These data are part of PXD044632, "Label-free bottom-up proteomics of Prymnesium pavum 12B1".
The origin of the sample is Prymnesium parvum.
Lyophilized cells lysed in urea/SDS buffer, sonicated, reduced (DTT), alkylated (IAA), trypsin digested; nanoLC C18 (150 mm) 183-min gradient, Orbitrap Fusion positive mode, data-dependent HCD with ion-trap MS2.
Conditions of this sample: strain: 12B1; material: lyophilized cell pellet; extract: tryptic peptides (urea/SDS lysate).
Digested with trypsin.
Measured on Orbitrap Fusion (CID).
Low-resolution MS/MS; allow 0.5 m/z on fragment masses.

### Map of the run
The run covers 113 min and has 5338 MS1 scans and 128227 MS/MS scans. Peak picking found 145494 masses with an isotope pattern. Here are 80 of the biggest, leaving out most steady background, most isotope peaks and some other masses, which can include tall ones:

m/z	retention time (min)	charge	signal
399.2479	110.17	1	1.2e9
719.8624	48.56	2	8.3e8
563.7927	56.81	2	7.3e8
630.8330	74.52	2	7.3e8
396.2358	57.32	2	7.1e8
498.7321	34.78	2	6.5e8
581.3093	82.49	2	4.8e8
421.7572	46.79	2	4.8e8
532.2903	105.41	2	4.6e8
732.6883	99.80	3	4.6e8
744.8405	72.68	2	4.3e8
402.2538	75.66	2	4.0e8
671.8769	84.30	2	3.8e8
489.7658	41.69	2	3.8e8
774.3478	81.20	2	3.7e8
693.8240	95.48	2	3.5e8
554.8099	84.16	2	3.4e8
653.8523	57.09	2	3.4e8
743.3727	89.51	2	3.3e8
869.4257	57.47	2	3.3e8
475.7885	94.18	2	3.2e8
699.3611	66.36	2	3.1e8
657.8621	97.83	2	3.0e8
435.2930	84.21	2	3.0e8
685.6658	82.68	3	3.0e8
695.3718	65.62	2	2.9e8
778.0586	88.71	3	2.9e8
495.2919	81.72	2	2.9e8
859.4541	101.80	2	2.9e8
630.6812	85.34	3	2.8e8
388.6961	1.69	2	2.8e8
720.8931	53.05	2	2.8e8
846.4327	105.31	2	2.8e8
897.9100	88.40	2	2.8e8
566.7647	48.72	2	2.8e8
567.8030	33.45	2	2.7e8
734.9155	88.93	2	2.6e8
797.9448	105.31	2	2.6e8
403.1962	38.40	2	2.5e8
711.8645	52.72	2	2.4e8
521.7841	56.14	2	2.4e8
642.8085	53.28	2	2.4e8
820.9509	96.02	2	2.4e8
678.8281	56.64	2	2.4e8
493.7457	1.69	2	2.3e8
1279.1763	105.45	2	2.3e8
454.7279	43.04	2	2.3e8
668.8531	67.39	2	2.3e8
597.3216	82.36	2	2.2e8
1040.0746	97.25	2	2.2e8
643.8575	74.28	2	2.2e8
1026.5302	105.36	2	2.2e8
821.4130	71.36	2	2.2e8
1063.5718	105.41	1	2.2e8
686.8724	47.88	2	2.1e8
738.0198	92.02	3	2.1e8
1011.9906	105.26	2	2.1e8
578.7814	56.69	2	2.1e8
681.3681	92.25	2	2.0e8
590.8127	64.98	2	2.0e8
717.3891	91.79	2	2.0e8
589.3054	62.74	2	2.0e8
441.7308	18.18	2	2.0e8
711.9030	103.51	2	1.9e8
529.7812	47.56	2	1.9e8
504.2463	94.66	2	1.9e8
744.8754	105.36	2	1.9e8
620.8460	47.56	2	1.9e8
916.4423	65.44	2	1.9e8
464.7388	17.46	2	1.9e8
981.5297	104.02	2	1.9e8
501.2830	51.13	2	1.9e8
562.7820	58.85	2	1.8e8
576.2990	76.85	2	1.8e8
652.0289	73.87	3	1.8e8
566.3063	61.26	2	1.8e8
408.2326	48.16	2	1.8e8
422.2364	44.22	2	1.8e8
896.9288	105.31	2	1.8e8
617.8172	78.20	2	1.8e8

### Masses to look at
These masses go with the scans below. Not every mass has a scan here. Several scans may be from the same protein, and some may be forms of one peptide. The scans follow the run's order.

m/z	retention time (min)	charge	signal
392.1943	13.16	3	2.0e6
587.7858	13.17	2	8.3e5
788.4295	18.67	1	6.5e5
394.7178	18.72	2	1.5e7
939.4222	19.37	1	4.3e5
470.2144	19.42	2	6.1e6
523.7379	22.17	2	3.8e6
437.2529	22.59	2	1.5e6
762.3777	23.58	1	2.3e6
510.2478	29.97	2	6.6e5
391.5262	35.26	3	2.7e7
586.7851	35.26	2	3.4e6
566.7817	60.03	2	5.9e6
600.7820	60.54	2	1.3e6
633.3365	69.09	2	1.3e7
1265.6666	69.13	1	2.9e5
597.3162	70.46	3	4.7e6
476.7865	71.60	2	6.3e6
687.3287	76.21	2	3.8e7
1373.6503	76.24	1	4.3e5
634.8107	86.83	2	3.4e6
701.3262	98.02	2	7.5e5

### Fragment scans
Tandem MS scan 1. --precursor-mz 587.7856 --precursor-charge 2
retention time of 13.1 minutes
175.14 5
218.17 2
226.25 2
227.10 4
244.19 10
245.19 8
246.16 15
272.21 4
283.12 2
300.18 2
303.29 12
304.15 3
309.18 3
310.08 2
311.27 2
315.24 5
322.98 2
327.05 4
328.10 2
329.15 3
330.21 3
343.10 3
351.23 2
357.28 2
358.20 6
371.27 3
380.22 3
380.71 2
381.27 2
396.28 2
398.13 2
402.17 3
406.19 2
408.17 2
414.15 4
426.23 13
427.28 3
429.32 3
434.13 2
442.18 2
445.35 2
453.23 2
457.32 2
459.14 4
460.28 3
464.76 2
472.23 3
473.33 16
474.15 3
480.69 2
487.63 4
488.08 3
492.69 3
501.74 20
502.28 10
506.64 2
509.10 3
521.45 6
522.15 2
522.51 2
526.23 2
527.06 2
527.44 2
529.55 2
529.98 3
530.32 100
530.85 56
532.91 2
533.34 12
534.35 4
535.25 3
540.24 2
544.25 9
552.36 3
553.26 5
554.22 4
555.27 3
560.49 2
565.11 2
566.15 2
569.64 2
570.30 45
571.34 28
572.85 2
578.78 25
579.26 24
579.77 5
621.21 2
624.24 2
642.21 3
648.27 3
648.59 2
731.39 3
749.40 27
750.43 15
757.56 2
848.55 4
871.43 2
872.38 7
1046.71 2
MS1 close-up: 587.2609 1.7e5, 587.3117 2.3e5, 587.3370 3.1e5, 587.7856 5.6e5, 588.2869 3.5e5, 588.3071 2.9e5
Explained peaks: 303.29 -> y2; 533.34 -> y4; 648.27 -> y5; 749.40 -> y6; 848.55 -> y7; 501.74 -> y9++; 530.32 -> y10++; 426.23 -> b5; 642.21 -> b7; 872.38 -> b9; 731.39 -> y6-H2O; 309.18 -> b4-H2O; 408.17 -> b5-H2O; 578.78 -> precursor-H2O++; 427.28 -> b5 13C; 534.35 -> y4 13C; 750.43 -> y6 13C
Ranked matches:
* DGPGVTDTERK, 0.99

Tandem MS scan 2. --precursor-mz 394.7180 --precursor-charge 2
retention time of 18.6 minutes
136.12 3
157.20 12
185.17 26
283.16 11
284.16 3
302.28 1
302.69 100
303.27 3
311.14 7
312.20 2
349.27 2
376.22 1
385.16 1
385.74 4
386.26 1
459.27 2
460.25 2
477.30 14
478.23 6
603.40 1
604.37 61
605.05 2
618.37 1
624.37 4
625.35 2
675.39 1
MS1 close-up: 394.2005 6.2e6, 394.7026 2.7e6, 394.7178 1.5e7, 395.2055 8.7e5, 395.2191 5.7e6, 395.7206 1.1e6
Explained peaks: 604.37 -> y5; 302.69 -> y5++; 185.17 -> b2; 624.37 -> b6-H2O; 157.20 -> a2; 385.74 -> precursor-H2O++
Ranked matches:
* LAPMQTK, 0.95

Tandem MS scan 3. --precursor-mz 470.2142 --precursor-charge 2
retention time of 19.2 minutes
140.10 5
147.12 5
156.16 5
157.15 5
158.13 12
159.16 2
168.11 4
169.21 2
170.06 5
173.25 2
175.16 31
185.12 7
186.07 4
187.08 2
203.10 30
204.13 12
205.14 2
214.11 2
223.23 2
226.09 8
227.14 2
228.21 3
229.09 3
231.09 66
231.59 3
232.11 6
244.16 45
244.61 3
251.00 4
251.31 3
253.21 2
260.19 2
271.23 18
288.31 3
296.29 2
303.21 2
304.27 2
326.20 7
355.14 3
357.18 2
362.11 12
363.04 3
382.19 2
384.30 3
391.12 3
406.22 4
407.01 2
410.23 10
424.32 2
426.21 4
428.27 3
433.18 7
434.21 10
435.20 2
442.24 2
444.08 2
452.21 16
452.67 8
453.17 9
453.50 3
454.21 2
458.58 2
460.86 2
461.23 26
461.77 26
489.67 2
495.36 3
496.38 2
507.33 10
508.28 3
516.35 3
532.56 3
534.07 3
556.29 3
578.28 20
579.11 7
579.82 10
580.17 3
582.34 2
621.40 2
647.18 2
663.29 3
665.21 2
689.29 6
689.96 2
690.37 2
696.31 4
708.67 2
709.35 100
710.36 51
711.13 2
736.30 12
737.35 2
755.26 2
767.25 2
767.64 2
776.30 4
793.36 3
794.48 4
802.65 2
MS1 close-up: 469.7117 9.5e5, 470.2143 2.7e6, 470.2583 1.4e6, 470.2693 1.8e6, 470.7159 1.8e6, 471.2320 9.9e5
Explained peaks: 147.12 -> y1; 406.22 -> y3; 507.33 -> y4; 578.28 -> y5; 709.35 -> y6; 231.09 -> b2; 362.11 -> b3; 433.18 -> b4; 793.36 -> b7; 647.18 -> b6-H2O; 776.30 -> b7-NH3; 203.10 -> a2; 461.23 -> precursor-H2O++; 363.04 -> b3 13C; 508.28 -> y4 13C; 579.11 -> y5 13C; 710.36 -> y6 13C
Ranked matches:
* TEMATMQK, 0.99

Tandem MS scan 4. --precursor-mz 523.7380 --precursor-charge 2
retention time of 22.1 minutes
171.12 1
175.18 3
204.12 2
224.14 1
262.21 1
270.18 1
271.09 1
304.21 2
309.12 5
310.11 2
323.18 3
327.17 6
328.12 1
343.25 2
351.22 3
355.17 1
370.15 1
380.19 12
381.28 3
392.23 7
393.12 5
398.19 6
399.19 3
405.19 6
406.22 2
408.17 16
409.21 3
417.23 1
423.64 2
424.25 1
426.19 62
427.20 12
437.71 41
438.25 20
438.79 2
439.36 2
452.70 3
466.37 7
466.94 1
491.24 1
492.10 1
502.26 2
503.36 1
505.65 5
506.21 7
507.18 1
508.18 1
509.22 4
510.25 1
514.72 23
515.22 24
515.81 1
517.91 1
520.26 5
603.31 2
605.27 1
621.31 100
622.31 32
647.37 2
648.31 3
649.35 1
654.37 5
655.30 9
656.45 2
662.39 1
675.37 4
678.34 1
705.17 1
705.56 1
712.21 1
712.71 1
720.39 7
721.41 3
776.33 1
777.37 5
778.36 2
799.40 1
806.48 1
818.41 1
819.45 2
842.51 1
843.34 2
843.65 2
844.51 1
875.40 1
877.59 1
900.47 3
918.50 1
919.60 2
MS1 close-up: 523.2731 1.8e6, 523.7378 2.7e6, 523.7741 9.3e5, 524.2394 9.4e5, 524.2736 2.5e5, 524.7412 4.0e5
Against scan 1, the neutral mass is about 128.10 Da lighter. Shared peaks include scan 1's b5. Shifted by that mass: scan 1's y2 to 175.18 (y1 here), y4 to 405.19 (y3 here), y5 to 520.26 (y4 here), y6 to 621.31 (y5 here), y7 to 720.39 (y6 here).
Explained peaks: 175.18 -> y1; 304.21 -> y2; 405.19 -> y3; 520.26 -> y4; 621.31 -> y5; 720.39 -> y6; 777.37 -> y7; 437.71 -> y8++; 466.37 -> y9++; 327.17 -> b4; 426.19 -> b5; 502.26 -> y4-H2O; 380.19 -> y7-H2O++; 309.12 -> b4-H2O; 408.17 -> b5-H2O; 509.22 -> b6-H2O; 398.19 -> a5; 514.72 -> precursor-H2O++; 406.22 -> y3 13C; 409.21 -> b5-H2O 13C; 427.20 -> b5 13C; 510.25 -> b6-H2O 13C; 622.31 -> y5 13C; 721.41 -> y6 13C; 778.36 -> y7 13C
Ranked matches:
* DGPGVTDTER, 0.99

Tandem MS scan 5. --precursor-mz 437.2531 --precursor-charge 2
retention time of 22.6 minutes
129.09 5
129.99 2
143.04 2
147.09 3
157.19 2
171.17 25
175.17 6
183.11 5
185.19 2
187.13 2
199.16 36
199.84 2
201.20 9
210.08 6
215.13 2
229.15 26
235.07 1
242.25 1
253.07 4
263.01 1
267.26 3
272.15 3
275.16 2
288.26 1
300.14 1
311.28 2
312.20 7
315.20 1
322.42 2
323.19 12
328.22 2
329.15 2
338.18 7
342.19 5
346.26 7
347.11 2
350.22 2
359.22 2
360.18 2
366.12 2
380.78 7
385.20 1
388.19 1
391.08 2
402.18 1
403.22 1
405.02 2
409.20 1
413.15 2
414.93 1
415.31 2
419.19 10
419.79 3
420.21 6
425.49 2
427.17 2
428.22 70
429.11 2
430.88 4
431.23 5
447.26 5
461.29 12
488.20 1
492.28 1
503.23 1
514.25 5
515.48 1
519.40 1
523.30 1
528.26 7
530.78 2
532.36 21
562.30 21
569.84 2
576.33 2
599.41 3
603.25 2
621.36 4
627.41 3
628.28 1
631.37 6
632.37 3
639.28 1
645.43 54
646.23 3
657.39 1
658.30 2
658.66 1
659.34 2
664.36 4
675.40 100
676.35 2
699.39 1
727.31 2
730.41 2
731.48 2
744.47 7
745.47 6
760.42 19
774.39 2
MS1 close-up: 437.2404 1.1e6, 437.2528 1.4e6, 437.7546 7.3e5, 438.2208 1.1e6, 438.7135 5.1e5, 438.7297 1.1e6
Explained peaks: 147.09 -> y1; 346.26 -> y3; 461.29 -> y4; 532.36 -> y5; 645.43 -> y6; 323.19 -> y6++; 760.42 -> y7; 229.15 -> b2; 342.19 -> b3; 528.26 -> b5; 599.41 -> b6; 129.09 -> y1-H2O; 514.25 -> y5-H2O; 627.41 -> y6-H2O; 201.20 -> a2; 428.22 -> precursor-H2O++; 628.28 -> y6-H2O 13C
Ranked matches:
* IDLADAKK, 0.99

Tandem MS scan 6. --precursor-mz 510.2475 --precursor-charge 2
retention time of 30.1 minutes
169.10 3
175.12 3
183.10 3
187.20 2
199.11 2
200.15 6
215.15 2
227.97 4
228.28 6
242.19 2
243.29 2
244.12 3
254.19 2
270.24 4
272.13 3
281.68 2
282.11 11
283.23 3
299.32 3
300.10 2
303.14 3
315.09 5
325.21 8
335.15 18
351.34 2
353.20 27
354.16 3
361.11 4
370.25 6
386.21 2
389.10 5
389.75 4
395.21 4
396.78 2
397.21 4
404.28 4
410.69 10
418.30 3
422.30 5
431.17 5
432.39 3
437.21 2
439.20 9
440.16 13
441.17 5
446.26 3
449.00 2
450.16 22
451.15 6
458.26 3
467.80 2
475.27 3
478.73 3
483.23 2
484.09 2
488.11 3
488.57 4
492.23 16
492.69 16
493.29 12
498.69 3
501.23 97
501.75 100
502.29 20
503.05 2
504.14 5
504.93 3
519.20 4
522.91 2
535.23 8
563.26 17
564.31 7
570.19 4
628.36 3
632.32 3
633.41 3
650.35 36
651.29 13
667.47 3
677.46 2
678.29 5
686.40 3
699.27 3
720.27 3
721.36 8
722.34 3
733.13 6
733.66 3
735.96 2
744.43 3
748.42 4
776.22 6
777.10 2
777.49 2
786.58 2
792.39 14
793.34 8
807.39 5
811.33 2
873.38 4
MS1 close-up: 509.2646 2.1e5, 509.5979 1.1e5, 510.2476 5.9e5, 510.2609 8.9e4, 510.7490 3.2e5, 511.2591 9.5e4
Explained peaks: 175.12 -> y1; 303.14 -> y2; 450.16 -> y3; 650.35 -> y5; 721.36 -> y6; 299.32 -> b3; 370.25 -> b4; 632.32 -> y5-H2O; 169.10 -> b2-NH3; 282.11 -> b3-NH3; 353.20 -> b4-NH3; 501.23 -> precursor-H2O++; 354.16 -> b4-NH3 13C; 451.15 -> y3 13C; 651.29 -> y5 13C; 722.34 -> y6 13C
Ranked matches:
* GQLAAEM[Oxidation]QR, 0.95

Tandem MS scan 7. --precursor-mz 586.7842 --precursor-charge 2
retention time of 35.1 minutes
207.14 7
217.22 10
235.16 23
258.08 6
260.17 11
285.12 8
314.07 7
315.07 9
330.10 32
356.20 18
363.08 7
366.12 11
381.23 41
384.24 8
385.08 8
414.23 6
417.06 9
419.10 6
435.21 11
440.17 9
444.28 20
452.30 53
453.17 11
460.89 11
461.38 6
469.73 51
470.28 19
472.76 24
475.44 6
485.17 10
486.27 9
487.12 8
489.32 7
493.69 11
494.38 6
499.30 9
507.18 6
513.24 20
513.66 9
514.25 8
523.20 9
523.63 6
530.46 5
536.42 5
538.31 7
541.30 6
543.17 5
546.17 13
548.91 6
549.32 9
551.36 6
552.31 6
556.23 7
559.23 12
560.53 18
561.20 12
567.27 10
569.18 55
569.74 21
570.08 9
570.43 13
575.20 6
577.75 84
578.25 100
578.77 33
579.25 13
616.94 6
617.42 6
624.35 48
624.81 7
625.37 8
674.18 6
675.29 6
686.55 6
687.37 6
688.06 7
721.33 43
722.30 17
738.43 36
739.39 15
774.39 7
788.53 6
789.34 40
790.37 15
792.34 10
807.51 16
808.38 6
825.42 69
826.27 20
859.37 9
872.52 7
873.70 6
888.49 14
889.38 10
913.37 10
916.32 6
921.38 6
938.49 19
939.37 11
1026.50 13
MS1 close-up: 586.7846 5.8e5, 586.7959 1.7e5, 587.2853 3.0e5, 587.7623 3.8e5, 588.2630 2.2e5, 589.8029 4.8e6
Explained peaks: 381.23 -> y3; 452.30 -> y4; 567.27 -> y5; 624.35 -> y6; 738.43 -> y7; 825.42 -> y8; 938.49 -> y9; 469.73 -> y9++; 513.24 -> y10++; 235.16 -> b2; 435.21 -> b4; 549.32 -> b5; 721.33 -> b7; 792.34 -> b8; 1026.50 -> b10; 921.38 -> y9-NH3; 217.22 -> b2-H2O; 774.39 -> b8-H2O; 207.14 -> a2; 577.75 -> precursor-H2O++; 453.17 -> y4 13C; 722.30 -> b7 13C; 739.39 -> y7 13C; 826.27 -> y8 13C; 939.37 -> y9 13C
Ranked matches:
* FSLSNGDAPHK, 0.99

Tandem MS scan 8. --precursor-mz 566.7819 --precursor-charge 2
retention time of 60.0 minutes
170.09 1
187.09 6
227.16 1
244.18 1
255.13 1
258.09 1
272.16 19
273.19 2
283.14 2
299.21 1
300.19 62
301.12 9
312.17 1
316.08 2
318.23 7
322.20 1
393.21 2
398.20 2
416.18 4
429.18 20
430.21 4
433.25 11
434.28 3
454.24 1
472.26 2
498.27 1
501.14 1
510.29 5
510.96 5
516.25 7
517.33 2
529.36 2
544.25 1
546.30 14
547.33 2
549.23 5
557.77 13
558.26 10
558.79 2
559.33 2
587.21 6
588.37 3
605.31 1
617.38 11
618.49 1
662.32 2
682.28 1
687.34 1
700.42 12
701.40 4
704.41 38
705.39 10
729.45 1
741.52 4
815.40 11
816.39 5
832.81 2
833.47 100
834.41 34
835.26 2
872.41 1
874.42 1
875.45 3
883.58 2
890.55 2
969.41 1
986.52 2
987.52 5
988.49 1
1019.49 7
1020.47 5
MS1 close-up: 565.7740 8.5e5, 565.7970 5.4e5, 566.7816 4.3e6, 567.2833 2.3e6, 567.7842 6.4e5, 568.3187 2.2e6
Explained peaks: 318.23 -> y3; 433.25 -> y4; 546.30 -> y5; 617.38 -> y6; 704.41 -> y7; 833.47 -> y8; 1019.49 -> y9; 510.29 -> y9++; 300.19 -> b2; 429.18 -> b3; 516.25 -> b4; 587.21 -> b5; 700.42 -> b6; 815.40 -> b7; 416.18 -> y4-NH3; 272.16 -> a2; 557.77 -> precursor-H2O++; 430.21 -> b3 13C; 434.28 -> y4 13C; 517.33 -> b4 13C; 547.33 -> y5 13C; 588.37 -> b5 13C; 618.49 -> y6 13C; 701.40 -> b6 13C; 705.39 -> y7 13C; 834.41 -> y8 13C; 1020.47 -> y9 13C
Ranked matches:
* IWESALDGNK, 0.99

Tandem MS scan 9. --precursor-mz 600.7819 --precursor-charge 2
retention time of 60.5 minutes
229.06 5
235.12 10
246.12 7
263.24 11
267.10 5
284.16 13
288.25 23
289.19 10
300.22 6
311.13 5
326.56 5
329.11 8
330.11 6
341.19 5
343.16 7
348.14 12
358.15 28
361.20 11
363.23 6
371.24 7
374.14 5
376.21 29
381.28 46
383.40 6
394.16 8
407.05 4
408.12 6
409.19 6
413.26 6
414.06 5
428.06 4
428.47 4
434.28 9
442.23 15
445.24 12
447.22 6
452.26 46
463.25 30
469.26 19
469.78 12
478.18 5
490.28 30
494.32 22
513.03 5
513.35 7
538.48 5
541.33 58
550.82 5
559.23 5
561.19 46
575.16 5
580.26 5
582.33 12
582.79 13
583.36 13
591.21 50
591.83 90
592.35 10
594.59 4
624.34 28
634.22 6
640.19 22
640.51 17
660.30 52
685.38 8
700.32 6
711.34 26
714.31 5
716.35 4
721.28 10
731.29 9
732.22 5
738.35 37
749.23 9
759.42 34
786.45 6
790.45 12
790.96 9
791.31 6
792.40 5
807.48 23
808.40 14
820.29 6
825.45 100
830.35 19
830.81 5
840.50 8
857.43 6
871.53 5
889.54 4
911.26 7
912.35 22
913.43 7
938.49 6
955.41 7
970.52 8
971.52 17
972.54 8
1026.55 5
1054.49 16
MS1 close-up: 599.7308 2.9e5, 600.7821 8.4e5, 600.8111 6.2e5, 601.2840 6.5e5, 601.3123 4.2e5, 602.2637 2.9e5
Compared with scan 7, the neutral mass is about 28.00 Da heavier. Recurring here: scan 7's y3, y4, y6, y7, y8, y9 and y9++. Moved by the same mass: scan 7's b2 to 263.24, b4 to 463.25, b7 to 749.23, b8 to 820.29, b10 to 1054.49.
Explained peaks: 284.16 -> y2; 381.28 -> y3; 452.26 -> y4; 624.34 -> y6; 738.35 -> y7; 825.45 -> y8; 413.26 -> y8++; 938.49 -> y9; 469.78 -> y9++; 263.24 -> b2; 376.21 -> b3; 463.25 -> b4; 634.22 -> b6; 749.23 -> b7; 820.29 -> b8; 1054.49 -> b10; 363.23 -> y3-H2O; 434.28 -> y4-H2O; 358.15 -> b3-H2O; 445.24 -> b4-H2O; 559.23 -> b5-H2O; 731.29 -> b7-H2O; 235.12 -> a2; 348.14 -> a3; 591.83 -> precursor-H2O++
Ranked matches:
* [Formyl]-FSLSNGDAPHK, 0.85

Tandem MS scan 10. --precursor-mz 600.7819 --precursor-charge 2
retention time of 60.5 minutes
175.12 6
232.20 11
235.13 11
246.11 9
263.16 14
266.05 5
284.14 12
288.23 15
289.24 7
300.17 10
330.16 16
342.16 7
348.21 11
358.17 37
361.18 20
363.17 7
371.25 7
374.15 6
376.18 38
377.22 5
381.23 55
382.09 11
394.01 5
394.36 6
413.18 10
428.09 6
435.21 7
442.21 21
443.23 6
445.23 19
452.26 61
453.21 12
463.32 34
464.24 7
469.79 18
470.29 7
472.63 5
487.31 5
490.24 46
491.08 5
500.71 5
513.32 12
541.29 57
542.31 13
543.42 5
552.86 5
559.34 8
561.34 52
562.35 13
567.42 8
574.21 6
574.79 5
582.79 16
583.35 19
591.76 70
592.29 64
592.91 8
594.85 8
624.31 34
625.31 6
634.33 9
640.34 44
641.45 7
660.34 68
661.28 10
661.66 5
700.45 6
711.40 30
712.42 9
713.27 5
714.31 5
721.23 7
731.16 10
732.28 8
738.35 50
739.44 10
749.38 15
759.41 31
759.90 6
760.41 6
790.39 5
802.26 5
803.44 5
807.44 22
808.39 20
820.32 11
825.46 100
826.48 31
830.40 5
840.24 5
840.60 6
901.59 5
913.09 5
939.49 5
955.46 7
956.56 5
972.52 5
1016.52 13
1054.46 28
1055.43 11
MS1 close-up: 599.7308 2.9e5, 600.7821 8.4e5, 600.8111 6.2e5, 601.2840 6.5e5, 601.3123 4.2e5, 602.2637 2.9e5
Same precursor as scan 9 and at about the same time. Shared peaks include that scan's y2, y3, y4, y6, y7, y8, y8++ and y9++.
Explained peaks: 284.14 -> y2; 381.23 -> y3; 452.26 -> y4; 567.42 -> y5; 624.31 -> y6; 738.35 -> y7; 825.46 -> y8; 413.18 -> y8++; 469.79 -> y9++; 513.32 -> y10++; 263.16 -> b2; 376.18 -> b3; 463.32 -> b4; 634.33 -> b6; 749.38 -> b7; 820.32 -> b8; 1054.46 -> b10; 363.17 -> y3-H2O; 358.17 -> b3-H2O; 445.23 -> b4-H2O; 559.34 -> b5-H2O; 802.26 -> b8-H2O; 235.13 -> a2; 348.21 -> a3; 591.76 -> precursor-H2O++; 377.22 -> b3 13C; 382.09 -> y3 13C; 453.21 -> y4 13C; 464.24 -> b4 13C; 625.31 -> y6 13C; 739.44 -> y7 13C; 826.48 -> y8 13C; 1055.43 -> b10 13C
Ranked matches:
* [Formyl]-FSLSNGDAPHK, 0.85

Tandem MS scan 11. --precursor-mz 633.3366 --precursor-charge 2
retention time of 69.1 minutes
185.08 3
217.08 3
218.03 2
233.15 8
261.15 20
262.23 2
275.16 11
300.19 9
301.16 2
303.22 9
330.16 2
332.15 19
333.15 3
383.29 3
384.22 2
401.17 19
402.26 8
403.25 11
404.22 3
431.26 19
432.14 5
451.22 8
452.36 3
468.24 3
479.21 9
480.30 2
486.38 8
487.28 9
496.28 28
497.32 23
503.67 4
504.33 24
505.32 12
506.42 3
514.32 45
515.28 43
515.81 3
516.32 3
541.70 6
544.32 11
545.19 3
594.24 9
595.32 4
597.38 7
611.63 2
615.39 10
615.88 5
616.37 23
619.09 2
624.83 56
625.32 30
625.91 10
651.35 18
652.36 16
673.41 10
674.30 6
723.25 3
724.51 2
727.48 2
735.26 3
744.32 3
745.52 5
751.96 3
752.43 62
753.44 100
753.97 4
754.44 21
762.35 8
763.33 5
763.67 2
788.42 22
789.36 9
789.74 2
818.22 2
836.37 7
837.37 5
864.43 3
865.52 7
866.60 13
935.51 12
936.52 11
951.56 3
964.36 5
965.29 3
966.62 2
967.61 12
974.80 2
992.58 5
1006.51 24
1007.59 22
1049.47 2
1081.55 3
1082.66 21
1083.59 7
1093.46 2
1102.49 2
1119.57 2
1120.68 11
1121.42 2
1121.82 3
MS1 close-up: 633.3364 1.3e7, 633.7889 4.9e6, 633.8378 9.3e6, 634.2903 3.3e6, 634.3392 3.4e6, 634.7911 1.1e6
Explained peaks: 275.16 -> y3; 403.25 -> y4; 504.33 -> y5; 651.35 -> y6; 752.43 -> y7; 865.52 -> y8; 966.62 -> y9; 1081.55 -> y10; 185.08 -> b2; 300.19 -> b3; 401.17 -> b4; 514.32 -> b5; 615.39 -> b6; 762.35 -> b7; 1119.57 -> b11; 487.28 -> y5-NH3; 383.29 -> b4-H2O; 496.28 -> b5-H2O; 597.38 -> b6-H2O; 1102.49 -> b11-NH3; 624.83 -> precursor-H2O++; 404.22 -> y4 13C; 763.33 -> b7 13C
Ranked matches:
* ALDTITFTQGAK, 0.99

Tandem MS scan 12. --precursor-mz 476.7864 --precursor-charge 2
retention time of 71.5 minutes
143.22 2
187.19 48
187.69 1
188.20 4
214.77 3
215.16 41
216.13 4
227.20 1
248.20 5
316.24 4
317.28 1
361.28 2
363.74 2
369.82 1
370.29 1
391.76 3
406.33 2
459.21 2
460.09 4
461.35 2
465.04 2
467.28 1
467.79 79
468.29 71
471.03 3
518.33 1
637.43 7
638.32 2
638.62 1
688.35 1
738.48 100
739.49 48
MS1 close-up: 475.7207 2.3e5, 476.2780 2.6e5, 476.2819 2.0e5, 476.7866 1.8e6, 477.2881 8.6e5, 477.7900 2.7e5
Explained peaks: 248.20 -> y2; 361.28 -> y3; 637.43 -> y5; 738.48 -> y6; 215.16 -> b2; 316.24 -> b3; 461.35 -> b4-H2O; 187.19 -> a2; 467.79 -> precursor-H2O++; 638.32 -> y5 13C; 739.49 -> y6 13C
Ranked matches:
* TLTYLLTK, 0.55

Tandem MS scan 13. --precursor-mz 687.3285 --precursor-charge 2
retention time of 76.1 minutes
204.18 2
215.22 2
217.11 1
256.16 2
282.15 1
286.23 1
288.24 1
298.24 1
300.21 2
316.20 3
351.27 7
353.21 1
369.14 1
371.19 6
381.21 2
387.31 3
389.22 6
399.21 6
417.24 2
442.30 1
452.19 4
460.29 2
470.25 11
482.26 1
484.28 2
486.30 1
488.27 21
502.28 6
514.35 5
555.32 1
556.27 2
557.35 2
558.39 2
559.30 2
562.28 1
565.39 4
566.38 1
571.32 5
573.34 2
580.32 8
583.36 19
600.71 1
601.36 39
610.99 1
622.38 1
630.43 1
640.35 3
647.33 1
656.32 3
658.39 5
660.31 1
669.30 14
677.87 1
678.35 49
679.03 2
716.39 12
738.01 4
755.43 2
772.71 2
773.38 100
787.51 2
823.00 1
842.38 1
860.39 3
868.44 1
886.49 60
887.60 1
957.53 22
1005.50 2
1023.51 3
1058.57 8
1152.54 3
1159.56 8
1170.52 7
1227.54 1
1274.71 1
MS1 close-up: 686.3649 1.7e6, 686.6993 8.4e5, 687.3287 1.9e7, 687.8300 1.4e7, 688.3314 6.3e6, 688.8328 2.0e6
Explained peaks: 204.18 -> y2; 351.27 -> y3; 514.35 -> y4; 716.39 -> y6; 773.38 -> y7; 387.31 -> y7++; 886.49 -> y8; 957.53 -> y9; 1058.57 -> y10; 1159.56 -> y11; 580.32 -> y11++; 316.20 -> b3; 488.27 -> b5; 658.39 -> b7; 860.39 -> b9; 1023.51 -> b10; 1170.52 -> b11; 571.32 -> y11-H2O++; 399.21 -> b4-H2O; 470.25 -> b5-H2O; 640.35 -> b7-H2O; 1005.50 -> b10-H2O; 1152.54 -> b11-H2O; 389.22 -> a4; 573.34 -> a6; 583.36 -> b6-H2O or y5-H2O; 601.36 -> y5 or b6; 678.35 -> precursor-H2O++; 887.60 -> y8 13C
Ranked matches:
* VDTTAIGDSYFGK, 0.99

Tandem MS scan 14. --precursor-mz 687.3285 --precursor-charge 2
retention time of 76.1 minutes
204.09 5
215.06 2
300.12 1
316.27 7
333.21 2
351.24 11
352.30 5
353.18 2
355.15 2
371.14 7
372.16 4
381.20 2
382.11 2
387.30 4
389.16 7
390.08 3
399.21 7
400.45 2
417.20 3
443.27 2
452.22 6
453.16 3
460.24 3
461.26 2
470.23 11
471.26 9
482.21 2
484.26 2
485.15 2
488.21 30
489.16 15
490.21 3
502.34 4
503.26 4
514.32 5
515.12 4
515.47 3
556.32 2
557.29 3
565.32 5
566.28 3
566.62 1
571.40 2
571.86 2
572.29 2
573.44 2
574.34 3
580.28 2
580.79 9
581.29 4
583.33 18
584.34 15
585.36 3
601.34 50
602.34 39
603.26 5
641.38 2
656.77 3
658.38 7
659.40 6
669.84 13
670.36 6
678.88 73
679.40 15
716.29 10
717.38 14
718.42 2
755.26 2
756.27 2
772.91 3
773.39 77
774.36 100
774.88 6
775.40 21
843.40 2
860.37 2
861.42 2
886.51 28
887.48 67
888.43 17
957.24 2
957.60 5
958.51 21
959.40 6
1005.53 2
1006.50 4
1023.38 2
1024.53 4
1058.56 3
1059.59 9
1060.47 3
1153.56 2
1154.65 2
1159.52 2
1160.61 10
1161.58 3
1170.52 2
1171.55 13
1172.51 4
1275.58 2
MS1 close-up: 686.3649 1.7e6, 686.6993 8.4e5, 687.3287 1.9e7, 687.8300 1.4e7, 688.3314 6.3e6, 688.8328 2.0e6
The same precursor as scan 13 and at about the same time. Shared peaks include scan 13's y4, y6, y7, y8, y9, y10, y11 and y11++.
Explained peaks: 204.09 -> y2; 351.24 -> y3; 514.32 -> y4; 716.29 -> y6; 773.39 -> y7; 886.51 -> y8; 957.60 -> y9; 1058.56 -> y10; 1159.52 -> y11; 580.28 -> y11++; 215.06 -> b2; 316.27 -> b3; 417.20 -> b4; 488.21 -> b5; 658.38 -> b7; 1170.52 -> b11; 399.21 -> b4-H2O; 470.23 -> b5-H2O; 389.16 -> a4; 460.24 -> a5; 583.33 -> b6-H2O or y5-H2O; 601.34 -> y5 or b6
Ranked matches:
* VDTTAIGDSYFGK, 0.99

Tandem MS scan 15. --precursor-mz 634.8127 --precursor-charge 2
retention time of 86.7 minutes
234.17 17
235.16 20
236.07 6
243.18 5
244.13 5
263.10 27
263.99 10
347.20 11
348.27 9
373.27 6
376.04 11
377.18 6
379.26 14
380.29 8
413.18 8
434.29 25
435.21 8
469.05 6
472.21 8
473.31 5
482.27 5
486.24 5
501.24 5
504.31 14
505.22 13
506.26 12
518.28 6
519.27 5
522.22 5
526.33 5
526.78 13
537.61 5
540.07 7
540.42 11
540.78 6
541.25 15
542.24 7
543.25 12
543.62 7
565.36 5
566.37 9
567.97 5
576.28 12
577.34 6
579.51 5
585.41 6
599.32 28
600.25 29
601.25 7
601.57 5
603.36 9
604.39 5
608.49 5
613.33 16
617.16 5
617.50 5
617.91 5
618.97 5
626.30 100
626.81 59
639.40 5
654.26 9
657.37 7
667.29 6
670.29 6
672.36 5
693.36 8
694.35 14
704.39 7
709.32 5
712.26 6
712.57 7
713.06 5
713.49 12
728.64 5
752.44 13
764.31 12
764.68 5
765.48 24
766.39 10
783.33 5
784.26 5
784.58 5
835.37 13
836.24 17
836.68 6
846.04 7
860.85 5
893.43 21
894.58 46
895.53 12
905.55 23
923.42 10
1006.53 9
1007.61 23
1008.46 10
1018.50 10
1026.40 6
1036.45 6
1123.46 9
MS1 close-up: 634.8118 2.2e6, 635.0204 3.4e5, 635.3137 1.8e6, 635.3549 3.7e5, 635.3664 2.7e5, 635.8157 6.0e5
Explained peaks: 234.17 -> y2; 347.20 -> y3; 434.29 -> y4; 565.36 -> y5; 693.36 -> y6; 764.31 -> y7; 893.43 -> y8; 1006.53 -> y9; 263.10 -> b2; 376.04 -> b3; 505.22 -> b4; 576.28 -> b5; 704.39 -> b6; 835.37 -> b7; 1018.50 -> b9-NH3; 235.16 -> a2; 626.30 -> precursor-H2O++; 435.21 -> y4 13C
Ranked matches:
* DFLEAQMSLSK, 0.90

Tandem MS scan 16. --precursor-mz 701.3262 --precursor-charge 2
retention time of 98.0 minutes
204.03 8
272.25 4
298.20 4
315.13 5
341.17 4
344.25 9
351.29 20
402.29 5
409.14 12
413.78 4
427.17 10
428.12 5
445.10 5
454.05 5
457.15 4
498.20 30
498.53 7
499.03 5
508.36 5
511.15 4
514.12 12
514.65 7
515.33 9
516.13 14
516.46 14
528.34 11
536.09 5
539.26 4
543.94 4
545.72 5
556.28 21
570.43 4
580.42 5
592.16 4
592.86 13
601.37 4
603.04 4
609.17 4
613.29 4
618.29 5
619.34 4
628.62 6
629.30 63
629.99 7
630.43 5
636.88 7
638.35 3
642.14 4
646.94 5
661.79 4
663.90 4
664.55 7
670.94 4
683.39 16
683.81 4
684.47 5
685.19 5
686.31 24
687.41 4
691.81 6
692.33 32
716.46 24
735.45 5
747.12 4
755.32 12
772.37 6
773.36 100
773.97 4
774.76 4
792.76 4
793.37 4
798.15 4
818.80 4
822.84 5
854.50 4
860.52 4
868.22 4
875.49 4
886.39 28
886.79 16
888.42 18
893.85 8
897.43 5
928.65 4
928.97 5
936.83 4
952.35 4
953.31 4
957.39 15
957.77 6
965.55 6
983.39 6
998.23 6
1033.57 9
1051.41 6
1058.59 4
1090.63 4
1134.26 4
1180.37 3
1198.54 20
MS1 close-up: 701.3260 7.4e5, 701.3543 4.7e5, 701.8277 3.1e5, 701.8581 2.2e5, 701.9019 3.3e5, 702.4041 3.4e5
Relative to scan 13, the neutral mass is about 28.00 Da heavier. Recurring here: that scan's y2, y3, y4, y6, y7, y8, y9 and y10. Moved by the same mass: that scan's b3 to 344.25, b5 to 516.13, b7 to 686.31, b9 to 888.42, b10 to 1051.41.
Explained peaks: 204.03 -> y2; 351.29 -> y3; 514.12 -> y4; 716.46 -> y6; 773.36 -> y7; 886.39 -> y8; 957.39 -> y9; 1058.59 -> y10; 344.25 -> b3; 445.10 -> b4; 516.13 -> b5; 629.30 -> b6; 686.31 -> b7; 888.42 -> b9; 1051.41 -> b10; 1198.54 -> b11; 755.32 -> y7-H2O; 427.17 -> b4-H2O; 498.20 -> b5-H2O; 1033.57 -> b10-H2O; 692.33 -> precursor-H2O++; 687.41 -> b7 13C
Ranked matches:
* [Formyl]-VDTTAIGDSYFGK, 0.90

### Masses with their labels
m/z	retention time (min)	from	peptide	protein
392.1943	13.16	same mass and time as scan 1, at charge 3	DGPGVTDTERK	Uncharacterized protein (A0AB34INT6)
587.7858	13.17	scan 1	DGPGVTDTERK	Uncharacterized protein (A0AB34INT6)
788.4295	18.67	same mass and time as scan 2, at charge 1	LAPMQTK	60S ribosomal protein L6 (A0AB34IYI1)
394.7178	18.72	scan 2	LAPMQTK	60S ribosomal protein L6 (A0AB34IYI1)
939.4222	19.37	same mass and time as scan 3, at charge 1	TEMATMQK	Uncharacterized protein (A0AB34INT6)
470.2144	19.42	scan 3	TEMATMQK	Uncharacterized protein (A0AB34INT6)
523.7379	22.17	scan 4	DGPGVTDTER	Uncharacterized protein (A0AB34INT6)
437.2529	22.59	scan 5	IDLADAKK	Uncharacterized protein (A0AB34INT6)
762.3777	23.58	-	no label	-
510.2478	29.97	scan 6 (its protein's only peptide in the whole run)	GQLAAEM[Oxidation]QR	Uncharacterized protein (A0AB34J028) (rests on one peptide)
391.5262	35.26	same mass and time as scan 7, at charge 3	FSLSNGDAPHK	60S ribosomal protein L6 (A0AB34IYI1)
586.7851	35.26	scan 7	FSLSNGDAPHK	60S ribosomal protein L6 (A0AB34IYI1)
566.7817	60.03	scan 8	IWESALDGNK	Uncharacterized protein (A0AB34INT6)
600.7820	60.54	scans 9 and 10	[Formyl]-FSLSNGDAPHK	60S ribosomal protein L6 (A0AB34IYI1)
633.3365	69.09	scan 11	ALDTITFTQGAK	Uncharacterized protein (A0AB34INT6)
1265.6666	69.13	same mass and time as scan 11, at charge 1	ALDTITFTQGAK	Uncharacterized protein (A0AB34INT6)
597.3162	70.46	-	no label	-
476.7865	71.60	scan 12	TLTYLLTK (uncertain)	Uncharacterized protein (A0AB34INT6), if the peptide is right
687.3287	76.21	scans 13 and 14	VDTTAIGDSYFGK	60S ribosomal protein L6 (A0AB34IYI1)
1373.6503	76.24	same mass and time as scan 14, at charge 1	VDTTAIGDSYFGK	60S ribosomal protein L6 (A0AB34IYI1)
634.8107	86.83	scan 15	DFLEAQMSLSK	Uncharacterized protein (A0AB34INT6)
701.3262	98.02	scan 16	[Formyl]-VDTTAIGDSYFGK	60S ribosomal protein L6 (A0AB34IYI1)

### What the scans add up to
- Scans 1, 3, 4, 5, 8, 11 and 15: 7 peptides of Uncharacterized protein (AB1Y20_011272, A0AB34INT6). These scans cover residues 51-61, 120-137 and 141-171 of its 171 residues. Scan 12 may belong here too.
- Scans 2, 7, 9, 10, 13, 14 and 16: 3 peptides of 60S ribosomal protein L6 (AB1Y20_004774, A0AB34IYI1). These scans cover residues 111-123, 163-169 and 175-185 of its 188 residues.